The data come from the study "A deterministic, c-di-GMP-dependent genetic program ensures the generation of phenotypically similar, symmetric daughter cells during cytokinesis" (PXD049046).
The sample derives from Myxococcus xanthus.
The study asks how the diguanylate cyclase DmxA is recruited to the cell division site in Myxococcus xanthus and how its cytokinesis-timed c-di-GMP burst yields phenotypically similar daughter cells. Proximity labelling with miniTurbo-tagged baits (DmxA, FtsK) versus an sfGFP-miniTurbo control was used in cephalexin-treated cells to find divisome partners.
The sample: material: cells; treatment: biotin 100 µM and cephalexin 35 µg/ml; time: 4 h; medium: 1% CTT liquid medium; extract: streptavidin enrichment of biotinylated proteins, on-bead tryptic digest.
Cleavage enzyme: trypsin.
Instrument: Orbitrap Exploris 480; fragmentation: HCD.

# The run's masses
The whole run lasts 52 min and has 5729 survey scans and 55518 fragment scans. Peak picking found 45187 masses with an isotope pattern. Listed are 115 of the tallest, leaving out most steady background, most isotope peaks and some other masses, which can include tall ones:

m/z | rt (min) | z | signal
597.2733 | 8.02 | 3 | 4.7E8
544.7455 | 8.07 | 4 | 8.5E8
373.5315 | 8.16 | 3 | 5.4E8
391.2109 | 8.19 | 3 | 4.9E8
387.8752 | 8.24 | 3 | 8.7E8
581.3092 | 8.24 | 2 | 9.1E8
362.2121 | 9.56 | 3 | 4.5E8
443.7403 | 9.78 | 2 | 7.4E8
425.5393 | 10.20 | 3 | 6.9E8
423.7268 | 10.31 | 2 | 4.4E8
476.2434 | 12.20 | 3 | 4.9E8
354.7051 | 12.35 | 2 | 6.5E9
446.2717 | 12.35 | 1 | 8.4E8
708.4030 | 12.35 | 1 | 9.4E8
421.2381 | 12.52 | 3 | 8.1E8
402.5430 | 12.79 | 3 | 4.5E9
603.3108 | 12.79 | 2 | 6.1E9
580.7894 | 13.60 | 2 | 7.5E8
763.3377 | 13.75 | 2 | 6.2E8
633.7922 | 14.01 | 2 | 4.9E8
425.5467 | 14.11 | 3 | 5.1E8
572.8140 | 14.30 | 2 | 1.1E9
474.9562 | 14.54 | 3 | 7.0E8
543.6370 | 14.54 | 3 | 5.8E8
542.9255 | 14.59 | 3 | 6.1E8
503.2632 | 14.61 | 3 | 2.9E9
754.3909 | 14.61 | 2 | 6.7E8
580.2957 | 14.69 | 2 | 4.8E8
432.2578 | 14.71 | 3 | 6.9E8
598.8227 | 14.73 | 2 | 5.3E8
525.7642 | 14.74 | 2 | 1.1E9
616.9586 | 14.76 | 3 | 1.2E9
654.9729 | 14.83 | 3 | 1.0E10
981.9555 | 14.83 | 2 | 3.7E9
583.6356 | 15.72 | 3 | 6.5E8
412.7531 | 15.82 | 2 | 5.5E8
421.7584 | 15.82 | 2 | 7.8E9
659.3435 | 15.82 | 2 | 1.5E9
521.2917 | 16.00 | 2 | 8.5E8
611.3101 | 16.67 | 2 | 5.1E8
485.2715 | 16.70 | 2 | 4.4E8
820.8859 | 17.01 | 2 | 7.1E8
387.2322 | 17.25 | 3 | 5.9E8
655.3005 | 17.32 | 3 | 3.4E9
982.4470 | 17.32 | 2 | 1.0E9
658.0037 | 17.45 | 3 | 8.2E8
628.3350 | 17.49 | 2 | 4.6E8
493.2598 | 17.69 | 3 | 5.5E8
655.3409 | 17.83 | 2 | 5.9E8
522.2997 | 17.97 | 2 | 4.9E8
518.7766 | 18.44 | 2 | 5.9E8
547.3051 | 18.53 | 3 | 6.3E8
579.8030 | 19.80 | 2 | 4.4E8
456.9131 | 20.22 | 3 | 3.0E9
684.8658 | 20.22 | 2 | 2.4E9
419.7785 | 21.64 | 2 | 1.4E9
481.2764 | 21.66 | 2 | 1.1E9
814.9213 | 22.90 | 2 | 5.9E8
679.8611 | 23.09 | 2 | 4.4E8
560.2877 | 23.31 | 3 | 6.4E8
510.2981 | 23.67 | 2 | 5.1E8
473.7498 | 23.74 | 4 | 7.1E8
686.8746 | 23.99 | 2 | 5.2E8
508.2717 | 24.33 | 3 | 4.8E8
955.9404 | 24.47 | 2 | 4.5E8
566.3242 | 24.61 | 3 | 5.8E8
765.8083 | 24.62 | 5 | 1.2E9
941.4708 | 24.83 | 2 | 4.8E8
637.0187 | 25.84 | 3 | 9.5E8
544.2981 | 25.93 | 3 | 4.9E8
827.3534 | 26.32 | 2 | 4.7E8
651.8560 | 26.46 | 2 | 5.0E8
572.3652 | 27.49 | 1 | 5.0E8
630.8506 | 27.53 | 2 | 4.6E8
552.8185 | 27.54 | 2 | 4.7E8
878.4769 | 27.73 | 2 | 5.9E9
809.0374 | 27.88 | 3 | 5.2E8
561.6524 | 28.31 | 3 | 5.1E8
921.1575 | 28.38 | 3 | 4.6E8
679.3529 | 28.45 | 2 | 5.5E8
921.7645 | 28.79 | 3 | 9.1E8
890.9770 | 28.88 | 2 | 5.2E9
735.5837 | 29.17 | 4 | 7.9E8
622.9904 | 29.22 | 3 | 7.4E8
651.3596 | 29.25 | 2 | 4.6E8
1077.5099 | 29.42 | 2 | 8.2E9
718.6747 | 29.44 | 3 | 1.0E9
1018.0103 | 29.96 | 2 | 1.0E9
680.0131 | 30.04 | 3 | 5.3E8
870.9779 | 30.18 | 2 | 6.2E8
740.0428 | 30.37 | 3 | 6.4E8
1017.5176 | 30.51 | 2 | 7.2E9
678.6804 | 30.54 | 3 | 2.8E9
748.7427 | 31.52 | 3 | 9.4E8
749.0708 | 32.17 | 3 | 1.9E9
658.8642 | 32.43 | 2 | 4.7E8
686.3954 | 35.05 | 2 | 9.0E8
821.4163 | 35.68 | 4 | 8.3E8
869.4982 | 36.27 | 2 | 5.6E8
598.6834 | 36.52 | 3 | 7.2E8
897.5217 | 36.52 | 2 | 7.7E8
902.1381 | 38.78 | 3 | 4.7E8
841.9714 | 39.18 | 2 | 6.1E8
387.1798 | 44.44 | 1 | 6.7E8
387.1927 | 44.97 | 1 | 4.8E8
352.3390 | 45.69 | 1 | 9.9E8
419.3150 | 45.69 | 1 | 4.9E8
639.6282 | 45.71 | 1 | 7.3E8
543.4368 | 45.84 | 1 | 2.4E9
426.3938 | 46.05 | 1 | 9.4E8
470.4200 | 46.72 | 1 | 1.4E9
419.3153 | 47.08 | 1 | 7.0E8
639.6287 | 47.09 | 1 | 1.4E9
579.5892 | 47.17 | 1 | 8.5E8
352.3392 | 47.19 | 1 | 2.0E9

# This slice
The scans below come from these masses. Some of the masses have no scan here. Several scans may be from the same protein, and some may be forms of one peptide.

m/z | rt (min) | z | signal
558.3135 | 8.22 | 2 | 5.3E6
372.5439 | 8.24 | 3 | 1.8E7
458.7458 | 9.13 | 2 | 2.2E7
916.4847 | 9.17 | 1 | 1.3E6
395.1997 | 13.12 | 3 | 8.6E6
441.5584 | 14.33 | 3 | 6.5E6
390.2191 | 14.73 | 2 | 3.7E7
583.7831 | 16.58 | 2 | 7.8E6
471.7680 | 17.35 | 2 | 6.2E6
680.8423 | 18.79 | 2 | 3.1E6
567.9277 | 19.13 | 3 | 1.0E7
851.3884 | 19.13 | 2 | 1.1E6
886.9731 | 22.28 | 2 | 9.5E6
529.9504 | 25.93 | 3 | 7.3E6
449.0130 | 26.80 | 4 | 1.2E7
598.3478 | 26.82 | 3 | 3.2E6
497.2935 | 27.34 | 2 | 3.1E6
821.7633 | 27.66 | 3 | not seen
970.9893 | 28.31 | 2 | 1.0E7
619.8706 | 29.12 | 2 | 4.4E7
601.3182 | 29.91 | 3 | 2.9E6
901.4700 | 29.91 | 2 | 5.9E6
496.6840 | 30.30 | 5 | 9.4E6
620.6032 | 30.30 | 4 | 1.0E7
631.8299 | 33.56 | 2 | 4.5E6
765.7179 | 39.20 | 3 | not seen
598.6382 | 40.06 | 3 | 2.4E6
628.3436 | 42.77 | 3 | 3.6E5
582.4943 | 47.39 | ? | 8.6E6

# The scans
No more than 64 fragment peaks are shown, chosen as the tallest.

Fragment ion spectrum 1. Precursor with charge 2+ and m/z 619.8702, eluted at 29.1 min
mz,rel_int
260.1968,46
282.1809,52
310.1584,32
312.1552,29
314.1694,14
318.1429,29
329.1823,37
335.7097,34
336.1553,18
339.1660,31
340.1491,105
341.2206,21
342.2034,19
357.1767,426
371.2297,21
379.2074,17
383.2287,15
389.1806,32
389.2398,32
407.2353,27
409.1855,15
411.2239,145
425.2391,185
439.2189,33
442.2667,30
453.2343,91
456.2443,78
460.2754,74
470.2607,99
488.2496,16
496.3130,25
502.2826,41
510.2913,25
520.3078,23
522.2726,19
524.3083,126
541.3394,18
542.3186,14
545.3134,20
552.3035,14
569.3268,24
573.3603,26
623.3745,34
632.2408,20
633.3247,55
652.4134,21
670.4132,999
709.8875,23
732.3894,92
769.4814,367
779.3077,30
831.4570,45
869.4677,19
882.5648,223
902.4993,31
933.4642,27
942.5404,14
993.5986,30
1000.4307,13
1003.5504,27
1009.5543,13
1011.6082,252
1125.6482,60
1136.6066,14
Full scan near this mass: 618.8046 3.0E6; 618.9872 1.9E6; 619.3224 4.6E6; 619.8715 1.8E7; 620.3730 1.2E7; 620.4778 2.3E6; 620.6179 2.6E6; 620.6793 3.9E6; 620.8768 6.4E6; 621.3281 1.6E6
Marked peaks:
m/z 260.1968: y(2)
m/z 282.1809: int PLA
m/z 314.1694: int LAE
m/z 329.1823: a(3)
m/z 335.7097: y(6)++
m/z 339.1660: b(3)-H2O
m/z 340.1491: b(3)-NH3
m/z 342.2034: int ELV
m/z 357.1767: b(3)
m/z 371.2297: y(3)-H2O
m/z 389.2398: y(3)
m/z 411.2239: int PLAE
m/z 442.2667: y(4)-H2O
m/z 453.2343: b(4)-NH3
m/z 456.2443: int NELV
m/z 460.2754: y(4)
m/z 470.2607: b(4)
m/z 524.3083: int PLAEL
m/z 552.3035: b(5)-NH3
m/z 569.3268: b(5)
m/z 573.3603: y(5)
m/z 670.4132: y(6)
m/z 769.4814: y(7)
m/z 882.5648: y(8)
m/z 993.5986: y(9)-H2O
m/z 1011.6082: y(9)
m/z 1125.6482: y(10)
First choice: LNELVPLAELK
Confidence: confident, 99%
Next best: none close
Protein: Myo-inositol-1-phosphate synthase (MXAN_0452, Q1DF51)
Probably co-isolated: SFTAVVMPMRV/2 at m/z 619.33, with b(3) 336.1553, y(4) 502.2826, y(5) 633.3247, y(6) 732.3894, y(7) 831.4570, y(8) 902.4993

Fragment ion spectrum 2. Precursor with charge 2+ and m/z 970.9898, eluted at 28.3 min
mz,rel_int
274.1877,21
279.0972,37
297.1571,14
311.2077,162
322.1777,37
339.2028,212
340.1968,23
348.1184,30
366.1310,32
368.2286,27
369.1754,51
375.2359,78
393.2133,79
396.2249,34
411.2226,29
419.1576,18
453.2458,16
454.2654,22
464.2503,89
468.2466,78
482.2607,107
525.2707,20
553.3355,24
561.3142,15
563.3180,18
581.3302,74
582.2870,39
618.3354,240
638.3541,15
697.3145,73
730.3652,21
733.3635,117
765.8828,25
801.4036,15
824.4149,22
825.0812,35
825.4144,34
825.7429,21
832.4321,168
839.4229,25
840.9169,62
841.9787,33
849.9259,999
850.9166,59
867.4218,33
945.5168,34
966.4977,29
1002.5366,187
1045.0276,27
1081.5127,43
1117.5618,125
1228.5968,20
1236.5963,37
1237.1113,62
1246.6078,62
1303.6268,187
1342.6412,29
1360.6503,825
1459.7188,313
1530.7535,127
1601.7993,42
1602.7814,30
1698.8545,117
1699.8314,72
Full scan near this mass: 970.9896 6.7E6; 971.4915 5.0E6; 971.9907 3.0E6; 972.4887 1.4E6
Marked peaks:
m/z 274.1877: y(2)
m/z 322.1777: b(3)-H2O
m/z 339.2028: int PAAV
m/z 375.2359: y(3)
m/z 393.2133: b(4)-H2O
m/z 396.2249: int PAAVG
m/z 411.2226: b(4)
m/z 453.2458: int PAAVGG
m/z 454.2654: a(5)
m/z 464.2503: b(5)-H2O
m/z 482.2607: b(5)
m/z 553.3355: a(6)
m/z 561.3142: y(4)
m/z 563.3180: b(6)-H2O
m/z 581.3302: b(6)
m/z 618.3354: y(5)
m/z 638.3541: b(7)
m/z 730.3652: y(14)++
m/z 733.3635: y(6)
m/z 765.8828: y(15)++
m/z 801.4036: y(16)++
m/z 824.4149: b(9)
m/z 832.4321: y(7)
m/z 840.9169: y(17)-H2O++
m/z 849.9259: y(17)++
m/z 945.5168: y(8)
m/z 1002.5366: y(9)
m/z 1117.5618: y(10)
m/z 1228.5968: y(11)-H2O
m/z 1246.6078: y(11)
m/z 1303.6268: y(12)
m/z 1342.6412: y(13)-H2O
m/z 1360.6503: y(13)
m/z 1459.7188: y(14)
m/z 1530.7535: y(15)
m/z 1601.7993: y(16)
m/z 1698.8545: y(17)
First choice: EIPAAVGGEDGIVDGWTVR
Confidence: confident, 99%
Next best: none close
Protein: Lipoprotein (MXAN_7333, Q1CVX7)

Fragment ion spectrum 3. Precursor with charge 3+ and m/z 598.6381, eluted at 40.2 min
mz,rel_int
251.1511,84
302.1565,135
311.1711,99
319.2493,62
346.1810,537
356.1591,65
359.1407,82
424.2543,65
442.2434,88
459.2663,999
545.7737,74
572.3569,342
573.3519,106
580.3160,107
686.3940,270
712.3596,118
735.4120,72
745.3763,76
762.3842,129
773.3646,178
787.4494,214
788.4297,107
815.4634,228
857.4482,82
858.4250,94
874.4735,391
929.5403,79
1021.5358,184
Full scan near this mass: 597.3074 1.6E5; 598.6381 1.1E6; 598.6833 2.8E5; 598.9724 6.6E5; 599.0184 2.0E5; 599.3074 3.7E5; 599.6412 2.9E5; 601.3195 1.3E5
Marked peaks:
m/z 302.1565: b(3)
m/z 346.1810: y(3)
m/z 442.2434: y(4)-NH3
m/z 459.2663: y(4)
m/z 572.3569: y(5)
m/z 686.3940: y(6)
m/z 773.3646: b(7)
m/z 787.4494: y(7)
m/z 857.4482: y(8)-NH3
m/z 874.4735: y(8)
m/z 1021.5358: y(9)
First choice: MLGLDGWFSTNILGNR
Confidence: confident, 99%
Next best: none close
Protein: Myo-inositol-1-phosphate synthase (MXAN_0452, Q1DF51)

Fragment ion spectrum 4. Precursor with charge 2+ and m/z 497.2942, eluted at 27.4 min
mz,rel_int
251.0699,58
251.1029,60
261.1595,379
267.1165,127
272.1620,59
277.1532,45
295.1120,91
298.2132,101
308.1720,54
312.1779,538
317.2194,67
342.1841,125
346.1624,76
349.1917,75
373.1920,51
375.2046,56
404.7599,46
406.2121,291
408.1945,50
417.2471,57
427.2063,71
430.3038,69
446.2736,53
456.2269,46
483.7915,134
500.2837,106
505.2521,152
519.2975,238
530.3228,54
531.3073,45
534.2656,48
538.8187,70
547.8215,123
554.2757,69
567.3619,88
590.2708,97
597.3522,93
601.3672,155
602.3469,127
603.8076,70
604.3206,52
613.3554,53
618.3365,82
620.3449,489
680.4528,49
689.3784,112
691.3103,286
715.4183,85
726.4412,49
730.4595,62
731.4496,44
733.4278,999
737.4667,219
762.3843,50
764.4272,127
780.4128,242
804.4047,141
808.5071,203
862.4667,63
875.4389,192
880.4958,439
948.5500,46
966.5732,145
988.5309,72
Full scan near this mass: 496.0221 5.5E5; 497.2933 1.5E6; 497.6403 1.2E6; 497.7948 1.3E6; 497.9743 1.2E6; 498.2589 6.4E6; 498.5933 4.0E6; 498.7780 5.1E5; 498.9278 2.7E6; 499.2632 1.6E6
Marked peaks:
m/z 261.1595: b(2)
m/z 272.1620: int TIG
m/z 349.1917: y(3)
m/z 373.1920: int IGMA
m/z 406.2121: y(4)
m/z 519.2975: y(5)
m/z 620.3449: y(6)
m/z 715.4183: y(7)-H2O
m/z 733.4278: y(7)
m/z 880.4958: y(8)
First choice: IFLTIGMAK
Confidence: confident, 99%
Next best: none close
Protein: Crotonase (BHS09_25750, A0AAE6G3P4)

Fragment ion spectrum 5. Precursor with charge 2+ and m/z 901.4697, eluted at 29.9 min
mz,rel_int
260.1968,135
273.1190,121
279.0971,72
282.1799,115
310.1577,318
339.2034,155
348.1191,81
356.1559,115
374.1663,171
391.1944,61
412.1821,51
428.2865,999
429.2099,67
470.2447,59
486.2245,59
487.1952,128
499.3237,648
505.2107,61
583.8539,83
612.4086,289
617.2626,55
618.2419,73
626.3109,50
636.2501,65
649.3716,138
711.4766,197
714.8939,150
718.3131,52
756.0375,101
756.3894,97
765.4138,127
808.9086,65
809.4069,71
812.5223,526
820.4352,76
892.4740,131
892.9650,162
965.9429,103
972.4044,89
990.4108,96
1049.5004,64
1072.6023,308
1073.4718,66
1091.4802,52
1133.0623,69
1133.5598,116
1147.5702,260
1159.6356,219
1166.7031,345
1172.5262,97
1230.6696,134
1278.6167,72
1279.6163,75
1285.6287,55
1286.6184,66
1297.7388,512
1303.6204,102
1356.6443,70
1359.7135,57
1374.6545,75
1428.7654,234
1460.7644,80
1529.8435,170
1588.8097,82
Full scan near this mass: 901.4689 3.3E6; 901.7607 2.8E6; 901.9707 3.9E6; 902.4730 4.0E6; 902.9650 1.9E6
Marked peaks:
m/z 260.1968: y(2)
m/z 273.1190: b(3)
m/z 282.1799: int IAP
m/z 356.1559: b(4)-H2O
m/z 374.1663: b(4)
m/z 428.2865: y(4)
m/z 487.1952: b(5)-H2O
m/z 499.3237: y(5)
m/z 505.2107: b(5)
m/z 583.8539: y(9)++
m/z 612.4086: y(6)
m/z 617.2626: int MMK(+226.08)
m/z 618.2419: b(6)-H2O
m/z 636.2501: b(6)
m/z 649.3716: y(10)++
m/z 711.4766: y(7)
m/z 714.8939: y(11)++
m/z 718.3131: int TMMK(+226.08)
m/z 765.4138: y(12)++
m/z 812.5223: y(8)
m/z 820.4352: y(13)-H2O++
m/z 892.4740: precursor-H2O++
m/z 892.9650: precursor-NH3++
m/z 972.4044: b(7)-H2O
m/z 990.4108: b(7)
m/z 1091.4802: b(8)
m/z 1166.7031: y(9)
m/z 1172.5262: b(9)-H2O
m/z 1297.7388: y(10)
m/z 1303.6204: b(10)
m/z 1356.6443: b(11)-H2O
m/z 1374.6545: b(11)
m/z 1428.7654: y(11)
m/z 1529.8435: y(12)
First choice: SGQTMMK(+226.08)TVIAPALK
Confidence: fairly confident, 90%
Next best: none close
Protein: Myo-inositol-1-phosphate synthase (MXAN_0452, Q1DF51)

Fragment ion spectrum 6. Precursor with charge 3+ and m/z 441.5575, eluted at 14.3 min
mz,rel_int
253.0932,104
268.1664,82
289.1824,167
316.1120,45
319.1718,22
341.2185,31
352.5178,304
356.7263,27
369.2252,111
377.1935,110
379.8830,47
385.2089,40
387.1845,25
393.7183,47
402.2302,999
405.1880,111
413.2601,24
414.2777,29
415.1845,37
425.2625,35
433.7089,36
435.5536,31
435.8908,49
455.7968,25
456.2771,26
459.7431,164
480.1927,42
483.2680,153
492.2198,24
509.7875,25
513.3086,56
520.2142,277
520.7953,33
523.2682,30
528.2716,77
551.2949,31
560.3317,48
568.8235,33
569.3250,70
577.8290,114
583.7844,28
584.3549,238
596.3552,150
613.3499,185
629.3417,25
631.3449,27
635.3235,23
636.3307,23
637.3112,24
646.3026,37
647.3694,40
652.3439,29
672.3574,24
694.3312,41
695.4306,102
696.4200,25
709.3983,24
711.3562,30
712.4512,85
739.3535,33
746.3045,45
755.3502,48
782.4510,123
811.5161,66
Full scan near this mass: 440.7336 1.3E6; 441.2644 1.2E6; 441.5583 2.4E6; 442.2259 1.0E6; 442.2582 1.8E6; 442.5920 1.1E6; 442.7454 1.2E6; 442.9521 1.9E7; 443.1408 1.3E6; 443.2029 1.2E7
Marked peaks:
m/z 289.1824: y(4)++
m/z 352.5178: y(8)+++
m/z 377.1935: a(4)
m/z 393.7183: y(6)-NH3++
m/z 402.2302: y(6)++
m/z 405.1880: b(4)
m/z 413.2601: y(3)-NH3
m/z 435.5536: precursor-H2O+++
m/z 435.8908: precursor-H2O+++ isotope
m/z 459.7431: y(7)++
m/z 492.2198: a(5)
m/z 520.2142: b(5)
m/z 528.2716: y(8)++
m/z 560.3317: y(4)-NH3
m/z 629.3417: int PEFVR
m/z 746.3045: b(7)
First choice: (-17.03)-QGVHDPEFVRR
Confidence: fairly confident, 90%
Next best: none close
Protein: Myo-inositol-1-phosphate synthase (MXAN_0452, Q1DF51)
Probably co-isolated: VAEDVVKPALQR/3 at m/z 442.26, with b(4) 415.1845, y(5) 584.3549, y(6) 712.4512, y(7) 811.5161

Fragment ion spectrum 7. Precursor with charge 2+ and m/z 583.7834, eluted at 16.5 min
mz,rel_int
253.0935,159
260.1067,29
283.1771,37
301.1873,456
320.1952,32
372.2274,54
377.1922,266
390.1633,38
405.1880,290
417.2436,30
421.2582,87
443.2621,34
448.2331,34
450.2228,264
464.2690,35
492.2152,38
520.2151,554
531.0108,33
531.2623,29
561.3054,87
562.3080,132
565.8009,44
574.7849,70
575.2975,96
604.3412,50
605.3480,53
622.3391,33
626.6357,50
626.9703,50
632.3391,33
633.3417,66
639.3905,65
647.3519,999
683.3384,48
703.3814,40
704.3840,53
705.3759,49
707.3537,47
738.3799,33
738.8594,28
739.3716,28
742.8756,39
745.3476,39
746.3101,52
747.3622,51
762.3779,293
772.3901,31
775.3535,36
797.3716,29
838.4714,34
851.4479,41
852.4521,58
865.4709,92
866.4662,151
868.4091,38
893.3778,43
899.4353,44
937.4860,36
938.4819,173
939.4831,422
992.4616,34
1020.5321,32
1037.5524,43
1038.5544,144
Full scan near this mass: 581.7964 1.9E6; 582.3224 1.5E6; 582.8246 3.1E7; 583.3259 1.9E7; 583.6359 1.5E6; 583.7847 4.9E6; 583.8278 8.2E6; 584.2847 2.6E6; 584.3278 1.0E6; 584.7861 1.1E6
Against scan 6, the neutral mass is about 156.10 Da lighter. Recurring here: scan 6's b(4), b(5) and b(7). Shifted by that mass, divided by the ion's charge: that scan's y(8)++ to 450.2228 (y(7)++ here).
Marked peaks:
m/z 253.0935: int HD
m/z 377.1922: a(4)
m/z 405.1880: b(4)
m/z 421.2582: y(3)
m/z 450.2228: y(7)++
m/z 520.2151: b(5)
m/z 647.3519: y(5)
m/z 745.3476: y(6)-NH3
m/z 746.3101: b(7)
m/z 762.3779: y(6)
m/z 893.3778: b(8)
m/z 899.4353: y(7)
First choice: (-17.03)-QGVHDPEFVR
Confidence: confident, 99%
Next best: none close
Protein: Myo-inositol-1-phosphate synthase (MXAN_0452, Q1DF51)
Probably co-isolated: KVSFAAPYPGK/2 at m/z 582.82, with y(3) 301.1873, y(5) 561.3054, b(6) 604.3412, y(6) 632.3391, y(7) 703.3814

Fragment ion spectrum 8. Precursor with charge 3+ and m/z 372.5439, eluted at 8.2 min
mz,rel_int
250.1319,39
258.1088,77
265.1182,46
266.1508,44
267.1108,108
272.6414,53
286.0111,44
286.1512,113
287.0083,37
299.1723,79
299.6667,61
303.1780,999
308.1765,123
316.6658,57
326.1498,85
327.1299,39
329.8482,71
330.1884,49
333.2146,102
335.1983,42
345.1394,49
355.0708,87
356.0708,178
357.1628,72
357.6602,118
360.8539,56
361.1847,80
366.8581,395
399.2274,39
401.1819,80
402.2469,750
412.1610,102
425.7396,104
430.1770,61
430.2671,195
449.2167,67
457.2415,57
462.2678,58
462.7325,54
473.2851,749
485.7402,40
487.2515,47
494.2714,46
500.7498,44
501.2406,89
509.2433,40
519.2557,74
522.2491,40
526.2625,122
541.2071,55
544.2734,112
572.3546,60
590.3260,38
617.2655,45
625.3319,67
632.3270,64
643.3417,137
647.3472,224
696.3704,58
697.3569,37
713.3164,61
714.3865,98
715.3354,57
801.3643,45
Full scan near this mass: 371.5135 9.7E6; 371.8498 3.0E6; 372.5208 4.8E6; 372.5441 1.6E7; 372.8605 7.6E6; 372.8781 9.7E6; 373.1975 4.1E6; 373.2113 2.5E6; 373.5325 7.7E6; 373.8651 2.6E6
Marked peaks:
m/z 258.1088: int QE
m/z 272.6414: b(5)++
m/z 286.1512: y(3)-NH3
m/z 299.1723: int AVAG
m/z 303.1780: y(3)
m/z 327.1299: int QES-H2O
m/z 345.1394: int QES
m/z 402.2469: y(4)
m/z 457.2415: b(4)
m/z 473.2851: y(5)
m/z 526.2625: b(5)-H2O
m/z 544.2734: b(5)
m/z 572.3546: y(6)
m/z 625.3319: b(6)-H2O
m/z 643.3417: b(6)
m/z 696.3704: b(7)-H2O
m/z 697.3569: b(7)-NH3
m/z 714.3865: b(7)
First choice: AKQESVAVAGR
Confidence: confident, 99%
Next best: none close
Protein: Myo-inositol-1-phosphate synthase (MXAN_0452, Q1DF51)

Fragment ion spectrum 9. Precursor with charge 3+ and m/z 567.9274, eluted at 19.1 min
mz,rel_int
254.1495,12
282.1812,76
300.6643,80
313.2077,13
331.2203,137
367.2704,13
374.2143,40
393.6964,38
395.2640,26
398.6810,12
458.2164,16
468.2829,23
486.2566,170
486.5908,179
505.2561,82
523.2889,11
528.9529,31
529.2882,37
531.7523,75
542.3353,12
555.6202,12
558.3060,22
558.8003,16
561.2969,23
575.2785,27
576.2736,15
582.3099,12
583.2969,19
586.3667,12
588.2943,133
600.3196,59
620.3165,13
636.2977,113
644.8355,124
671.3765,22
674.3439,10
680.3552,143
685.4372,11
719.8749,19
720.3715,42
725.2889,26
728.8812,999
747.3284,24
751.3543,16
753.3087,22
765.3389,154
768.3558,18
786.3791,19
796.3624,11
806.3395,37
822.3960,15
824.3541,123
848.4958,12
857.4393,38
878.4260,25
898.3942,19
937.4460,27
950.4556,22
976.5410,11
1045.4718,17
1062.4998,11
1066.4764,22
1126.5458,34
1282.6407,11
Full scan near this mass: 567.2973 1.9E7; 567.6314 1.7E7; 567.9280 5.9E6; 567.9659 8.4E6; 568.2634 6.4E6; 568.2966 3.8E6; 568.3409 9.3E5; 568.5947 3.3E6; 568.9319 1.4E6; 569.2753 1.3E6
Marked peaks:
m/z 374.2143: y(3)
m/z 505.2561: y(4)
m/z 636.2977: y(5)
m/z 747.3284: y(6)-H2O
m/z 753.3087: b(7)
m/z 765.3389: y(6)
m/z 796.3624: a(8)
m/z 806.3395: b(8)-H2O
m/z 824.3541: b(8)
m/z 878.4260: y(7)
m/z 937.4460: b(9)
m/z 1066.4764: b(10)
First choice: VGNHDETAIEMMQAR
Confidence: fairly confident, 90%
Next best: none close
Protein: Lipoprotein (MXAN_7333, Q1CVX7)

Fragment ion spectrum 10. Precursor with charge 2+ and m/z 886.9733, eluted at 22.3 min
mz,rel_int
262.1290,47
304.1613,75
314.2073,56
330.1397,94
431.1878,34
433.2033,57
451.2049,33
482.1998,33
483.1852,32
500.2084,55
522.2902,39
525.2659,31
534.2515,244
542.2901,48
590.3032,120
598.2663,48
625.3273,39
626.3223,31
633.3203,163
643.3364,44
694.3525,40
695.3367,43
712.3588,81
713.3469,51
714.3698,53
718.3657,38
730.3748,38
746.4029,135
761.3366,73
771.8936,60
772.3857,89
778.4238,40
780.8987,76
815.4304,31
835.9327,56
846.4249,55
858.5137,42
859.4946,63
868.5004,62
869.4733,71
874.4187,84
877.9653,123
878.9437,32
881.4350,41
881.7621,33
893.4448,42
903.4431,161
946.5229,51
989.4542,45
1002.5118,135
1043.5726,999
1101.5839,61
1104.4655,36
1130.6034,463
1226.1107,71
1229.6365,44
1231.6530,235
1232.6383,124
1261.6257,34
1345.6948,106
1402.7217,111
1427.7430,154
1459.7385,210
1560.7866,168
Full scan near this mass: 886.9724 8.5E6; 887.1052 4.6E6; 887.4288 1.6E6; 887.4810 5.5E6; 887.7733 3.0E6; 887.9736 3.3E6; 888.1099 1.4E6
Marked peaks:
m/z 304.1613: y(2)
m/z 314.2073: b(3)
m/z 330.1397: int TGGN
m/z 433.2033: y(3)
m/z 522.2902: y(9)++
m/z 525.2659: b(6)-NH3
m/z 534.2515: y(4)
m/z 542.2901: b(6)
m/z 625.3273: b(7)-H2O
m/z 633.3203: y(5)
m/z 643.3364: b(7)
m/z 712.3588: b(8)-H2O
m/z 713.3469: b(8)-NH3
m/z 730.3748: b(8)
m/z 746.4029: y(6)
m/z 771.8936: y(15)-H2O++
m/z 772.3857: y(15)-NH3++
m/z 780.8987: y(15)++
m/z 859.4946: y(7)
m/z 877.9653: precursor-H2O++
m/z 946.5229: y(8)
m/z 1043.5726: y(9)
m/z 1130.6034: y(10)
m/z 1231.6530: y(11)
m/z 1345.6948: y(12)
m/z 1402.7217: y(13)
m/z 1459.7385: y(14)
m/z 1560.7866: y(15)
First choice: VLTGGNTSPSLLVTEER
Confidence: confident, 99%
Next best: none close
Protein: Crotonase (BHS09_25750, A0AAE6G3P4)

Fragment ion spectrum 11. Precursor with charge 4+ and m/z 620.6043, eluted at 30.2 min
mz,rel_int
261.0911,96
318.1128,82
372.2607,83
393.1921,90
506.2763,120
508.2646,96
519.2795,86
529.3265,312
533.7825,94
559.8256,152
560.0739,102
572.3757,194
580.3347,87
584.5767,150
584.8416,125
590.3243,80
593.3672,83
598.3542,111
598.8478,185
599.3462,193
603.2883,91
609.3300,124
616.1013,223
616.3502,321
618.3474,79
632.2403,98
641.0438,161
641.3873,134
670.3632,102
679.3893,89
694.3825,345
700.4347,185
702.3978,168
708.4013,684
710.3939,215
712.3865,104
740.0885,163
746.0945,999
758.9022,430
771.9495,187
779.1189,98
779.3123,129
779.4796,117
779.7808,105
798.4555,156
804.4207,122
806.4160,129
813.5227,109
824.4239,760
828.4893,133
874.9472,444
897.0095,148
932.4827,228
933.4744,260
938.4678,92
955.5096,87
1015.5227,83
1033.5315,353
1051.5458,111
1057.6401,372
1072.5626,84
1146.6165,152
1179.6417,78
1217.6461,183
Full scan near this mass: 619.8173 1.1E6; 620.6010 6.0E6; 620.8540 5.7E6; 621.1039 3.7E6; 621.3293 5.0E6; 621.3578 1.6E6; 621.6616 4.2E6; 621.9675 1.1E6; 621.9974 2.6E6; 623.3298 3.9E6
Marked peaks:
m/z 372.2607: y(3)
m/z 529.3265: y(9)++
m/z 533.7825: b(10)++
m/z 559.8256: y(19)++++
m/z 560.0739: y(19)++++ isotope
m/z 572.3757: y(5)
m/z 593.3672: y(10)++
m/z 598.3542: y(15)+++
m/z 598.8478: y(21)++++
m/z 616.1013: precursor-H2O++++
m/z 616.3502: precursor-NH3++++
m/z 641.0438: y(16)+++
m/z 679.3893: y(17)+++
m/z 700.4347: y(6)
m/z 708.4013: y(18)+++
m/z 771.9495: y(13)++
m/z 779.1189: y(20)+++
m/z 806.4160: b(8)-H2O
m/z 813.5227: y(7)
m/z 824.4239: b(8)
m/z 828.4893: y(14)++
m/z 897.0095: y(15)++
m/z 1057.6401: y(9)
First choice: SGVLSDKHLEEVKPFLQSIKPK
Confidence: confident, 99%
Next best: none close
Protein: Myo-inositol-1-phosphate synthase (MXAN_0452, Q1DF51)
Probably co-isolated: LTMEGLALTGAWVDKEK/3 at m/z 621.33, with y(4) 519.2795, y(5) 618.3474, y(6) 804.4207, y(8) 932.4827, y(9) 1033.5315, y(10) 1146.6165, y(11) 1217.6461

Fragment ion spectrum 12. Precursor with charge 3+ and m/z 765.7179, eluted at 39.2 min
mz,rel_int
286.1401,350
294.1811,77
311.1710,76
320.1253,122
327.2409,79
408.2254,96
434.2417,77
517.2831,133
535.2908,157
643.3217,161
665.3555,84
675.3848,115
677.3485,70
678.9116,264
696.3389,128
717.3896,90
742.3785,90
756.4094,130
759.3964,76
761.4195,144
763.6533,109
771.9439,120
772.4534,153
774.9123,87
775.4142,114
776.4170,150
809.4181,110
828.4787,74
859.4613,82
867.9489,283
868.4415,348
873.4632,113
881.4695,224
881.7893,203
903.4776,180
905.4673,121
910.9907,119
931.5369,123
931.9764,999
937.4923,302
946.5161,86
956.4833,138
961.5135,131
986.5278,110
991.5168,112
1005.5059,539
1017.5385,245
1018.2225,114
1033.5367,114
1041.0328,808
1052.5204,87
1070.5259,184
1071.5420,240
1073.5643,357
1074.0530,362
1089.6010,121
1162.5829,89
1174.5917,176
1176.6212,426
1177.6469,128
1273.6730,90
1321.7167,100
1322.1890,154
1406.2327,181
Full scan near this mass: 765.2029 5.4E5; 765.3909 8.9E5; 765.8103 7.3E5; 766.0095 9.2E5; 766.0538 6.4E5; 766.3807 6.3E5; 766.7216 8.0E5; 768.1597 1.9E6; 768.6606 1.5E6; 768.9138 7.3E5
Marked peaks:
m/z 286.1401: b(3)
m/z 717.3896: y(12)++
m/z 774.9123: y(13)++
m/z 775.4142: y(13)++ isotope
m/z 867.9489: y(14)++
m/z 903.4776: y(15)++
m/z 931.9764: y(16)++
m/z 1005.5059: y(17)++
m/z 1041.0328: y(18)++
m/z 1052.5204: b(19)-NH3++
m/z 1070.5259: b(10)-H2O
First choice: DVAFGAWDIIREDAYEVAVR
Confidence: fairly confident, 90%
Next best: none close
Protein: Myo-inositol-1-phosphate synthase (MXAN_0452, Q1DF51)

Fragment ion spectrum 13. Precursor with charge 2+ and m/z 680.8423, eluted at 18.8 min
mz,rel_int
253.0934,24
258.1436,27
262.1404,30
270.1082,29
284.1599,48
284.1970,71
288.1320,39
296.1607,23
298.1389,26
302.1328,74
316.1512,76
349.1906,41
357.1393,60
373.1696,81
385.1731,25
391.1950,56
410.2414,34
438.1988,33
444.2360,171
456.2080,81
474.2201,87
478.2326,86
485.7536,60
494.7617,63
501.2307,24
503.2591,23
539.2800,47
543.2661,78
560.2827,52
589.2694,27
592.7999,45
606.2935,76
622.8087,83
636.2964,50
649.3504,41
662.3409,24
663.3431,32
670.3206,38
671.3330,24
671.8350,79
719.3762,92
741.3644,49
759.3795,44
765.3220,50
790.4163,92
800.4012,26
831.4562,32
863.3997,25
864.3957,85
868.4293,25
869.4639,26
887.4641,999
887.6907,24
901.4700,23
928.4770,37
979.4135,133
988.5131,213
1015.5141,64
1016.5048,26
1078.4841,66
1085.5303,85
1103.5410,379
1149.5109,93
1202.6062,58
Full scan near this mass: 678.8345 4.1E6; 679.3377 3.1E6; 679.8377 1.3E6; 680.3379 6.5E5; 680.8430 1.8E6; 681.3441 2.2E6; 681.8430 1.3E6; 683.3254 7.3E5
Marked peaks:
m/z 258.1436: b(3)
m/z 298.1389: int VDT-H2O
m/z 302.1328: int SVD
m/z 316.1512: int VDT
m/z 349.1906: y(3)
m/z 373.1696: b(4)
m/z 385.1731: int DTPA
m/z 410.2414: int PALQ
m/z 444.2360: y(8)++
m/z 456.2080: b(5)-H2O
m/z 474.2201: b(5)
m/z 478.2326: y(4)
m/z 485.7536: y(9)-H2O++
m/z 494.7617: y(9)++
m/z 539.2800: int PALQE
m/z 543.2661: y(10)-H2O++
m/z 589.2694: y(5)-NH3
m/z 592.7999: y(11)-H2O++
m/z 606.2935: y(5)
m/z 670.3206: int PALQEM
m/z 671.8350: precursor-H2O++
m/z 719.3762: y(6)
m/z 790.4163: y(7)
m/z 869.4639: y(8)-H2O
m/z 887.4641: y(8)
m/z 988.5131: y(9)
m/z 1085.5303: y(10)-H2O
m/z 1103.5410: y(10)
m/z 1202.6062: y(11)
First choice: ASVDTPALQEMAK
Confidence: confident, 99%
Next best: none close
Protein: Myo-inositol-1-phosphate synthase (MXAN_0452, Q1DF51)

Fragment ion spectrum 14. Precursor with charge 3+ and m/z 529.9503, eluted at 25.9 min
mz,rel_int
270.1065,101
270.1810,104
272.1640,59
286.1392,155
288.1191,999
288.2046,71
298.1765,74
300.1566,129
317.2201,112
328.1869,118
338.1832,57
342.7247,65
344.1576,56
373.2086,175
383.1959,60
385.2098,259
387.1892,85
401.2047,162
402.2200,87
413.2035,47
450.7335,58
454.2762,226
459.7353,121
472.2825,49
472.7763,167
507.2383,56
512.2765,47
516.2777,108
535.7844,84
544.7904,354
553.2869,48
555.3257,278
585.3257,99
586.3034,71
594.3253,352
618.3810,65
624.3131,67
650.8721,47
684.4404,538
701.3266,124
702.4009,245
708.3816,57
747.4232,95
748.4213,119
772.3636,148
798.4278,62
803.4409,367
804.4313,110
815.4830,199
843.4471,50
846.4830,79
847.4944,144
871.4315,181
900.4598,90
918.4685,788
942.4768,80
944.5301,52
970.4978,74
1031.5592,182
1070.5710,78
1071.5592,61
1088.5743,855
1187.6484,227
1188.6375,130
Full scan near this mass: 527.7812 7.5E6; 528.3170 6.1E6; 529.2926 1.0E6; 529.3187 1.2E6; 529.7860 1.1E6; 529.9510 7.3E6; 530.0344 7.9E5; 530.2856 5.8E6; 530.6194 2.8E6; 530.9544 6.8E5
Marked peaks:
m/z 270.1065: b(3)-H2O
m/z 270.1810: int IVG
m/z 286.1392: int GLD
m/z 288.1191: b(3)
m/z 300.1566: int ADI
m/z 317.2201: y(3)
m/z 328.1869: int DIV
m/z 338.1832: int THV
m/z 373.2086: a(4)
m/z 383.1959: b(4)-H2O
m/z 385.2098: int DIVG
m/z 387.1892: int GLDT
m/z 401.2047: b(4)
m/z 402.2200: y(7)++
m/z 450.7335: y(8)-H2O++
m/z 454.2762: y(4)
m/z 459.7353: y(8)++
m/z 516.2777: y(9)++
m/z 535.7844: y(10)-H2O++
m/z 544.7904: y(10)++
m/z 555.3257: y(5)
m/z 585.3257: y(11)-H2O++
m/z 594.3253: y(11)++
m/z 650.8721: y(12)++
m/z 702.4009: y(6)
m/z 708.3816: y(13)++
m/z 803.4409: y(7)
m/z 900.4598: y(8)-H2O
m/z 918.4685: y(8)
m/z 1031.5592: y(9)
m/z 1070.5710: y(10)-H2O
m/z 1071.5592: y(10)-NH3
m/z 1088.5743: y(10)
m/z 1187.6484: y(11)
First choice: TADIVGLDTFTHVAK
Confidence: confident, 99%
Next best: none close
Protein: Crotonase (BHS09_25750, A0AAE6G3P4)

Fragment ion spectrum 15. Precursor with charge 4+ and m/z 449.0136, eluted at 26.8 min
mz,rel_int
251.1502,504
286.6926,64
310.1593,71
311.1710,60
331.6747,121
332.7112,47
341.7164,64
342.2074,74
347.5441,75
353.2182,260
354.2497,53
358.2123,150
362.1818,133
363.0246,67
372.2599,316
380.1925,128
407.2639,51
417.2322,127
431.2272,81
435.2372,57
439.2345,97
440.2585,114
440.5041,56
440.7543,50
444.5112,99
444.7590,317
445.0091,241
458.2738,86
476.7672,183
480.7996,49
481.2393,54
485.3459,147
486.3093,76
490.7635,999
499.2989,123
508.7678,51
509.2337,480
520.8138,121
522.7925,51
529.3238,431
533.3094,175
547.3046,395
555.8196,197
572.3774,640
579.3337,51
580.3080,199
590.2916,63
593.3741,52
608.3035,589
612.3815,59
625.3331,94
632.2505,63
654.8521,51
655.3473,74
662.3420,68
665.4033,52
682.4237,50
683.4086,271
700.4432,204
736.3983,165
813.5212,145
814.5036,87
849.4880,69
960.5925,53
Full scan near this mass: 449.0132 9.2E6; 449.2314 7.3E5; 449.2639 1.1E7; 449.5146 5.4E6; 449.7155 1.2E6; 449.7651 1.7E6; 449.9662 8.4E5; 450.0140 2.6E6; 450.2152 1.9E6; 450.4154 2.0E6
Against scan 11, the neutral mass is about 686.36 Da lighter. Recurring here: that scan's y(3), y(5), y(6), y(7), y(9)++ and y(10)++.
Marked peaks:
m/z 251.1502: b(2)
m/z 286.6926: y(5)++
m/z 341.7164: y(6)-H2O++
m/z 342.2074: y(6)-NH3++
m/z 353.2182: y(9)+++
m/z 354.2497: y(3)-H2O
m/z 358.2123: int PFL
m/z 362.1818: b(3)-H2O
m/z 372.2599: y(3)
m/z 380.1925: b(3)
m/z 407.2639: y(7)++
m/z 417.2322: b(7)++
m/z 444.5112: precursor-H2O++++
m/z 444.7590: precursor-NH3++++
m/z 445.0091: precursor-NH3++++ isotope
m/z 480.7996: y(8)++
m/z 481.2393: a(4)
m/z 485.3459: y(4)
m/z 486.3093: int KPFL
m/z 490.7635: b(8)++
m/z 509.2337: b(4)
m/z 520.8138: y(9)-NH3++
m/z 529.3238: y(9)++
m/z 547.3046: b(9)++
m/z 572.3774: y(5)
m/z 580.3080: a(5)
m/z 590.2916: b(5)-H2O
m/z 593.3741: y(10)++
m/z 608.3035: b(5)
m/z 654.8521: b(11)++
m/z 682.4237: y(6)-H2O
m/z 683.4086: y(6)-NH3
m/z 700.4432: y(6)
m/z 736.3983: b(6)
m/z 813.5212: y(7)
m/z 960.5925: y(8)
First choice: HLEEVKPFLQSIKPK
Confidence: confident, 99%
Next best: none close
Protein: Myo-inositol-1-phosphate synthase (MXAN_0452, Q1DF51)

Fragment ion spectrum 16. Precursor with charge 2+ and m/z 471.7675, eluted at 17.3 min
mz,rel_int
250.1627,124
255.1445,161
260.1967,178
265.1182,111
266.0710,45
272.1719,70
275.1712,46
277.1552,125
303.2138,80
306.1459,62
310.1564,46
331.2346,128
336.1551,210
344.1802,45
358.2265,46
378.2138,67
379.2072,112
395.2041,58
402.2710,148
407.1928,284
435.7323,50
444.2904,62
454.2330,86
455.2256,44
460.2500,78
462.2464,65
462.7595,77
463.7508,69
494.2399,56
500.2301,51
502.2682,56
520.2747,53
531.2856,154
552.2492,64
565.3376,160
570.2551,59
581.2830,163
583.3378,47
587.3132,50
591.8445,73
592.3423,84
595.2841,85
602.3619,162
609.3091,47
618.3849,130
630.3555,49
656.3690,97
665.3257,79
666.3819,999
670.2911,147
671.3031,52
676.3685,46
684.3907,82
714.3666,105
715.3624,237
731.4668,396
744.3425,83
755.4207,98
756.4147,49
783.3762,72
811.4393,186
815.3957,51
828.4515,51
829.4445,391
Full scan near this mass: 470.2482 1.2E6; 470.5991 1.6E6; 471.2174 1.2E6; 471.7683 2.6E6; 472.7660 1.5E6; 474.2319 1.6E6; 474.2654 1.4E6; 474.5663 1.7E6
Marked peaks:
m/z 260.1967: y(2)
m/z 277.1552: b(2)
m/z 306.1459: int YAA
m/z 331.2346: y(3)
m/z 336.1551: int TYA
m/z 402.2710: y(4)
m/z 407.1928: int TYAA
m/z 462.7595: precursor-H2O++
m/z 565.3376: y(5)
m/z 665.3257: b(6)-H2O
m/z 666.3819: y(6)
m/z 811.4393: y(7)-H2O
m/z 829.4445: y(7)
First choice: LYTYAAIK
Confidence: confident, 99%
Next best: none close
Protein: Myo-inositol-1-phosphate synthase (MXAN_0452, Q1DF51)

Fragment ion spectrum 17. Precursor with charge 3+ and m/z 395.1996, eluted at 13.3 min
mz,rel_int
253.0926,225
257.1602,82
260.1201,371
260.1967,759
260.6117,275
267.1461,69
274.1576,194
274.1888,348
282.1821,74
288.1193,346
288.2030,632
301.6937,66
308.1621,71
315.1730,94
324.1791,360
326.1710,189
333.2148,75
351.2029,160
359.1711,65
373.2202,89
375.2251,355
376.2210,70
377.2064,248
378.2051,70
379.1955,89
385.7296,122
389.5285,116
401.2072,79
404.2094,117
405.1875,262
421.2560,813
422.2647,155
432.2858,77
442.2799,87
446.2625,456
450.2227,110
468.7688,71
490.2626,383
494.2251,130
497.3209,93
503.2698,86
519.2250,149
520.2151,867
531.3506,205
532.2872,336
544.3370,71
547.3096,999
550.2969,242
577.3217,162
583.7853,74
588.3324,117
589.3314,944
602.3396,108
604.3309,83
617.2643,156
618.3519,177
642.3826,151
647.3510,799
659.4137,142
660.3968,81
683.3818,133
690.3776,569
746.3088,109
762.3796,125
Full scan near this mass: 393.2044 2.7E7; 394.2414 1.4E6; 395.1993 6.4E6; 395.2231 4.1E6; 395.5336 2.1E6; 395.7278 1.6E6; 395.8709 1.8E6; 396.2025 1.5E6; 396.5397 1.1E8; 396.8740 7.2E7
Against scan 7, this peptide measures about 17.02 Da heavier. Shared peaks include that scan's y(3), y(5), y(6) and y(7)++.
Marked peaks:
m/z 257.1602: a(3)
m/z 260.1201: b(5)-H2O++
m/z 260.6117: b(5)-NH3++
m/z 267.1461: b(3)-H2O
m/z 274.1888: y(2)
m/z 315.1730: y(5)-H2O++
m/z 324.1791: y(5)++
m/z 389.5285: precursor-NH3+++
m/z 405.1875: b(4)-NH3
m/z 421.2560: y(3)
m/z 450.2227: y(7)++
m/z 520.2151: b(5)-NH3
m/z 532.2872: y(4)-H2O
m/z 550.2969: y(4)
m/z 617.2643: b(6)-NH3
m/z 647.3510: y(5)
m/z 746.3088: b(7)-NH3
m/z 762.3796: y(6)
First choice: QGVHDPEFVR
Confidence: confident, 99%
Next best: none close
Protein: Myo-inositol-1-phosphate synthase (MXAN_0452, Q1DF51)

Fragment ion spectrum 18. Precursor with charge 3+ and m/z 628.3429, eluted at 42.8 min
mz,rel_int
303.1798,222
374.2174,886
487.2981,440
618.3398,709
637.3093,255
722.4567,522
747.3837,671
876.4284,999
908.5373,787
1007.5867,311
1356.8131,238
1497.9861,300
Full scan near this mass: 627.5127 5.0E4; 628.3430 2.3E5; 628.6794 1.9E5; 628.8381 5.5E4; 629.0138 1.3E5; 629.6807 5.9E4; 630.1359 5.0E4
Marked peaks:
m/z 303.1798: y(3)
m/z 374.2174: y(4)
m/z 487.2981: y(5)
m/z 618.3398: y(6)
m/z 722.4567: b(8)
m/z 747.3837: y(7)
m/z 876.4284: y(8)
m/z 908.5373: b(9)
First choice: ALGLKPAAWVEEMLAAGR
Confidence: fairly confident, 90%
Next best: none close
Protein: Crotonase (BHS09_25750, A0AAE6G3P4)

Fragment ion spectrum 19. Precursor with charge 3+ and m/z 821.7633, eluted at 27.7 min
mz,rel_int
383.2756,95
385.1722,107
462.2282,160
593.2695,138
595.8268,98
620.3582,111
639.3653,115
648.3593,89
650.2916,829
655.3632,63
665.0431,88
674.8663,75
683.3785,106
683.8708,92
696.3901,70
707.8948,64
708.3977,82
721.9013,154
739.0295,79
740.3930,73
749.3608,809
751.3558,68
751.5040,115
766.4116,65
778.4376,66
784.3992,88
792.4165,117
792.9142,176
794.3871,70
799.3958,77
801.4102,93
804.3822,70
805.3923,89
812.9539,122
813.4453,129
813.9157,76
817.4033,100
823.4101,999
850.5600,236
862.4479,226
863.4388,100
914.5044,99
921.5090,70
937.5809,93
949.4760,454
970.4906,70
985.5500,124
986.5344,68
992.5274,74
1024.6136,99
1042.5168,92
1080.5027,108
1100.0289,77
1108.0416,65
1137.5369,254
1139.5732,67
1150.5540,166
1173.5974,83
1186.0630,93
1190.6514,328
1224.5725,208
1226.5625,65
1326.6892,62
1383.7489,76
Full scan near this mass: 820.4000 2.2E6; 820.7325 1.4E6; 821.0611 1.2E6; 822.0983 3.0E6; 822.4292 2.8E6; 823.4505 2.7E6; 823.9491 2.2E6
Marked peaks:
m/z 383.2756: b(3)
m/z 462.2282: y(4)
m/z 593.2695: y(5)
m/z 620.3582: b(12)++
m/z 650.2916: y(6)
m/z 655.3632: b(13)-NH3++
m/z 683.3785: b(14)-H2O++
m/z 683.8708: b(14)-NH3++
m/z 749.3608: y(7)
m/z 792.4165: b(16)-H2O++
m/z 792.9142: b(16)-NH3++
m/z 801.4102: b(16)++
m/z 850.5600: b(8)
m/z 862.4479: y(8)
m/z 937.5809: b(9)
m/z 949.4760: y(9)
m/z 992.5274: b(20)-H2O++
m/z 1024.6136: b(10)
m/z 1080.5027: y(10)
m/z 1108.0416: b(22)-NH3++
m/z 1137.5369: y(11)
m/z 1224.5725: y(12)
m/z 1383.7489: b(14)
First choice: LIRPGTIVSSNTSGMSIVGMTEGR
Confidence: confident, 99%
Next best: none close
Protein: Crotonase (BHS09_25750, A0AAE6G3P4)

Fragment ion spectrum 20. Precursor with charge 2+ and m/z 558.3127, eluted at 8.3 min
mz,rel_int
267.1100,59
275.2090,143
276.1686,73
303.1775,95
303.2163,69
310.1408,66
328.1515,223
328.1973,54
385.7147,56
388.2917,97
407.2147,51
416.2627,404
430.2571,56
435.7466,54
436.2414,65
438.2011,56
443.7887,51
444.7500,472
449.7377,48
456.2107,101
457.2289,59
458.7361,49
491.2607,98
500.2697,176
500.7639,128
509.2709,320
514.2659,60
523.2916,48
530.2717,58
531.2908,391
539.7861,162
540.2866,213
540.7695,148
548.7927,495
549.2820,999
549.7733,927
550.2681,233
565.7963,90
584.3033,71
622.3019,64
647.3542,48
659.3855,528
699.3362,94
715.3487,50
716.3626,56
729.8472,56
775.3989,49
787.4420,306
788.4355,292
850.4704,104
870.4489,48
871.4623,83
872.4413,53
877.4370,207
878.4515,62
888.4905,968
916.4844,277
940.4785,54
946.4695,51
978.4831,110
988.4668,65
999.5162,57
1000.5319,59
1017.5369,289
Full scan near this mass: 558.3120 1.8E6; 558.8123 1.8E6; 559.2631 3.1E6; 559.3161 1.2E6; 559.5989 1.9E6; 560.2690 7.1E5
Marked peaks:
m/z 303.1775: y(3)
m/z 328.1973: b(3)
m/z 385.7147: y(8)-H2O++
m/z 449.7377: y(9)-H2O++
m/z 659.3855: y(7)
m/z 788.4355: y(8)
m/z 916.4844: y(9)
First choice: AKQESVAVAGR
Confidence: tentative, 55%
Next best: none close
Protein: Myo-inositol-1-phosphate synthase (MXAN_0452, Q1DF51), if the peptide is right

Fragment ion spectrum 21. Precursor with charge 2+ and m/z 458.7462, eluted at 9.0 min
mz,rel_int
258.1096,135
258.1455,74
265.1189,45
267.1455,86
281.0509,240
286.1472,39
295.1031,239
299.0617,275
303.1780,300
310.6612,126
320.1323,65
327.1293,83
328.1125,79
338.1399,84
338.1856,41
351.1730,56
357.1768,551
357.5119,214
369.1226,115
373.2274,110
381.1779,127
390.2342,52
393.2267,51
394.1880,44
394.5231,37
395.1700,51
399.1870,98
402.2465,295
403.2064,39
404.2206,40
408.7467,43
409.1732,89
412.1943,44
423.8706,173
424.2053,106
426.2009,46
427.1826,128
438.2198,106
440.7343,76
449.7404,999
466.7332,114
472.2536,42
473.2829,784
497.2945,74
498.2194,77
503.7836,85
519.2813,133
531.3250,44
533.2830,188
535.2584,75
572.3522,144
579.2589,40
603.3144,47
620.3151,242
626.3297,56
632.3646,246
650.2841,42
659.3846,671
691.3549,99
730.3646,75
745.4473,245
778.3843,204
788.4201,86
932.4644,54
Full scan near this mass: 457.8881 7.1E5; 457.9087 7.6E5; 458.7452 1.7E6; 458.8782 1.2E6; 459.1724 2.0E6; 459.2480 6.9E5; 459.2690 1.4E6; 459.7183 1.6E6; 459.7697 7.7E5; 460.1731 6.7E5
Against scan 8, the neutral mass is about 199.13 Da lighter. The peaks in common include that scan's y(3), y(4), y(5) and y(6). Shifted by that mass: that scan's b(4) to 258.1096 (b(2) here).
Marked peaks:
m/z 258.1096: b(2)
m/z 258.1455: int SVA
m/z 303.1780: y(3)
m/z 327.1293: b(3)-H2O
m/z 328.1125: b(3)-NH3
m/z 402.2465: y(4)
m/z 426.2009: b(4)-H2O
m/z 427.1826: b(4)-NH3
m/z 449.7404: precursor-H2O++
m/z 473.2829: y(5)
m/z 498.2194: b(5)-NH3
m/z 572.3522: y(6)
m/z 659.3846: y(7)
m/z 788.4201: y(8)
First choice: QESVAVAGR
Confidence: confident, 99%
Next best: none close
Protein: Myo-inositol-1-phosphate synthase (MXAN_0452, Q1DF51)
Probably co-isolated: TAIIEKDK/2 at m/z 459.27, with y(3) 390.2342, y(4) 519.2813, y(5) 632.3646, y(6) 745.4473

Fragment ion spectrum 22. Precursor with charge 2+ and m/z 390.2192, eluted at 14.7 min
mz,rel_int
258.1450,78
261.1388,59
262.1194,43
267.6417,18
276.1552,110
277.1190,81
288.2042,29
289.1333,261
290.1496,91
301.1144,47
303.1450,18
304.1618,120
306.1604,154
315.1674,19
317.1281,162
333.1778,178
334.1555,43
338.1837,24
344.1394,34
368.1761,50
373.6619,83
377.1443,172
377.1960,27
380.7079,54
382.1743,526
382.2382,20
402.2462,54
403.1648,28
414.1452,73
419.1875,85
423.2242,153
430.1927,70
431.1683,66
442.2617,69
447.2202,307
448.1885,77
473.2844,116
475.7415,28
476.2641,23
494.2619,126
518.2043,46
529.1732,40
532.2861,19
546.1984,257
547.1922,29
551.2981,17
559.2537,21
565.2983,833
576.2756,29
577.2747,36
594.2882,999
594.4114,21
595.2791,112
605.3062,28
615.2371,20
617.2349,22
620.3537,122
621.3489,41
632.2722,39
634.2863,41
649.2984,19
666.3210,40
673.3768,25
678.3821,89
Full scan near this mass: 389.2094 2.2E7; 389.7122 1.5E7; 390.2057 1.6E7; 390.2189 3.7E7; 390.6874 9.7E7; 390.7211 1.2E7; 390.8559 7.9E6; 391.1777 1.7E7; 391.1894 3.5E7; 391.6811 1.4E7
Marked peaks:
m/z 258.1450: y(2)-H2O
m/z 276.1552: y(2)
m/z 290.1496: int AAF
m/z 423.2242: y(3)
m/z 494.2619: y(4)
m/z 565.2983: y(5)
m/z 678.3821: y(6)
First choice: TLAAFEK
Confidence: confident, 99%
Next best: none close
Protein: Myo-inositol-1-phosphate synthase (MXAN_0452, Q1DF51)

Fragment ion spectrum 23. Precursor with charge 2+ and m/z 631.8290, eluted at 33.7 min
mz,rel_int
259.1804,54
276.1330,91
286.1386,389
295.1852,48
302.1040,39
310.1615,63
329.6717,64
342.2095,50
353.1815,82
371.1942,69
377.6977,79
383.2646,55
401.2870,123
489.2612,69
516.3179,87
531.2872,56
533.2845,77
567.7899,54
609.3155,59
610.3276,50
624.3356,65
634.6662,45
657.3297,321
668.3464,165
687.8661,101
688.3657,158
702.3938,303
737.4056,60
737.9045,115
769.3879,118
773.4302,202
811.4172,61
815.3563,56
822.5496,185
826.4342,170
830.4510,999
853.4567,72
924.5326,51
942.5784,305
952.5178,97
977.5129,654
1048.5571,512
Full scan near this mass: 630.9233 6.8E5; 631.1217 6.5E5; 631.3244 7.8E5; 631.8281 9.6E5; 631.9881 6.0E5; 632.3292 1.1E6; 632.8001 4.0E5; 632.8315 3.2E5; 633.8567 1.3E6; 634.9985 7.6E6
Marked peaks:
m/z 276.1330: int AFG
m/z 286.1386: b(3)
m/z 401.2870: y(3)
m/z 489.2612: y(8)++
m/z 516.3179: y(4)
m/z 702.3938: y(5)
m/z 773.4302: y(6)
m/z 830.4510: y(7)
m/z 977.5129: y(8)
m/z 1048.5571: y(9)
First choice: DVAFGAWDIIR
Confidence: confident, 99%
Next best: none close
Protein: Myo-inositol-1-phosphate synthase (MXAN_0452, Q1DF51)

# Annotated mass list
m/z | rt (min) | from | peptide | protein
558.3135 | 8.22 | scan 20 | AKQESVAVAGR (uncertain) | Myo-inositol-1-phosphate synthase (Q1DF51), if the peptide is right
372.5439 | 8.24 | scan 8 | AKQESVAVAGR | Myo-inositol-1-phosphate synthase (Q1DF51)
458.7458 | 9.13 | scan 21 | QESVAVAGR | Myo-inositol-1-phosphate synthase (Q1DF51)
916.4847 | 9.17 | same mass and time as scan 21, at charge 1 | QESVAVAGR | Myo-inositol-1-phosphate synthase (Q1DF51)
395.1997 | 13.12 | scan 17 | QGVHDPEFVR | Myo-inositol-1-phosphate synthase (Q1DF51)
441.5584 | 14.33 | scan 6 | (-17.03)-QGVHDPEFVRR | Myo-inositol-1-phosphate synthase (Q1DF51)
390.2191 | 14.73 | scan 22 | TLAAFEK | Myo-inositol-1-phosphate synthase (Q1DF51)
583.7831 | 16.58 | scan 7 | (-17.03)-QGVHDPEFVR | Myo-inositol-1-phosphate synthase (Q1DF51)
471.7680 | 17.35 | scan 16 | LYTYAAIK | Myo-inositol-1-phosphate synthase (Q1DF51)
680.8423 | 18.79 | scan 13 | ASVDTPALQEMAK | Myo-inositol-1-phosphate synthase (Q1DF51)
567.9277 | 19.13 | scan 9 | VGNHDETAIEMMQAR | Lipoprotein (Q1CVX7)
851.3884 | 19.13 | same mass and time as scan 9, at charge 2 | VGNHDETAIEMMQAR | Lipoprotein (Q1CVX7)
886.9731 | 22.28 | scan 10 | VLTGGNTSPSLLVTEER | Crotonase (A0AAE6G3P4)
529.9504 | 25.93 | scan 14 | TADIVGLDTFTHVAK | Crotonase (A0AAE6G3P4)
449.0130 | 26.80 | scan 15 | HLEEVKPFLQSIKPK | Myo-inositol-1-phosphate synthase (Q1DF51)
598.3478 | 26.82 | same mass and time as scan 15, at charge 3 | HLEEVKPFLQSIKPK | Myo-inositol-1-phosphate synthase (Q1DF51)
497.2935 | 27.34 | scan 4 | IFLTIGMAK | Crotonase (A0AAE6G3P4)
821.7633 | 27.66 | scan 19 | LIRPGTIVSSNTSGMSIVGMTEGR | Crotonase (A0AAE6G3P4)
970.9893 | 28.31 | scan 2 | EIPAAVGGEDGIVDGWTVR | Lipoprotein (Q1CVX7)
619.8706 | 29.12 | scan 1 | LNELVPLAELK | Myo-inositol-1-phosphate synthase (Q1DF51)
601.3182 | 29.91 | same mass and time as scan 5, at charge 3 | SGQTMMK(+226.08)TVIAPALK | Myo-inositol-1-phosphate synthase (Q1DF51)
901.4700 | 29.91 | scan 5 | SGQTMMK(+226.08)TVIAPALK | Myo-inositol-1-phosphate synthase (Q1DF51)
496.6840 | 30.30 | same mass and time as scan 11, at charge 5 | SGVLSDKHLEEVKPFLQSIKPK | Myo-inositol-1-phosphate synthase (Q1DF51)
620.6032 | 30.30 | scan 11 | SGVLSDKHLEEVKPFLQSIKPK | Myo-inositol-1-phosphate synthase (Q1DF51)
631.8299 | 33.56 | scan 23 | DVAFGAWDIIR | Myo-inositol-1-phosphate synthase (Q1DF51)
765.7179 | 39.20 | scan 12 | DVAFGAWDIIREDAYEVAVR | Myo-inositol-1-phosphate synthase (Q1DF51)
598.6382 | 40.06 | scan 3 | MLGLDGWFSTNILGNR | Myo-inositol-1-phosphate synthase (Q1DF51)
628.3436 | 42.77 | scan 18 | ALGLKPAAWVEEMLAAGR | Crotonase (A0AAE6G3P4)
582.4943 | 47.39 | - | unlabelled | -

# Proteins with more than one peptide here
- Scans 1, 3, 5, 6, 7, 8, 11, 12, 13, 15, 16, 17, 21, 22 and 23: 14 peptides of Myo-inositol-1-phosphate synthase (MXAN_0452, Q1DF51). These scans cover residues 65-128, 183-189, 203-210, 222-243, 247-261 and 264-279 of its 444 residues. Scan 20 may belong here too.
- Scans 2 and 9: 2 peptides of Lipoprotein (MXAN_7333, Q1CVX7). These scans cover residues 43-61 and 74-88 of its 286 residues.
- Scans 4, 10, 14, 18 and 19: 5 peptides of Crotonase (BHS09_25750, A0AAE6G3P4). These scans cover residues 120-143, 248-262, 413-430, 645-653 and 742-758 of its 792 residues.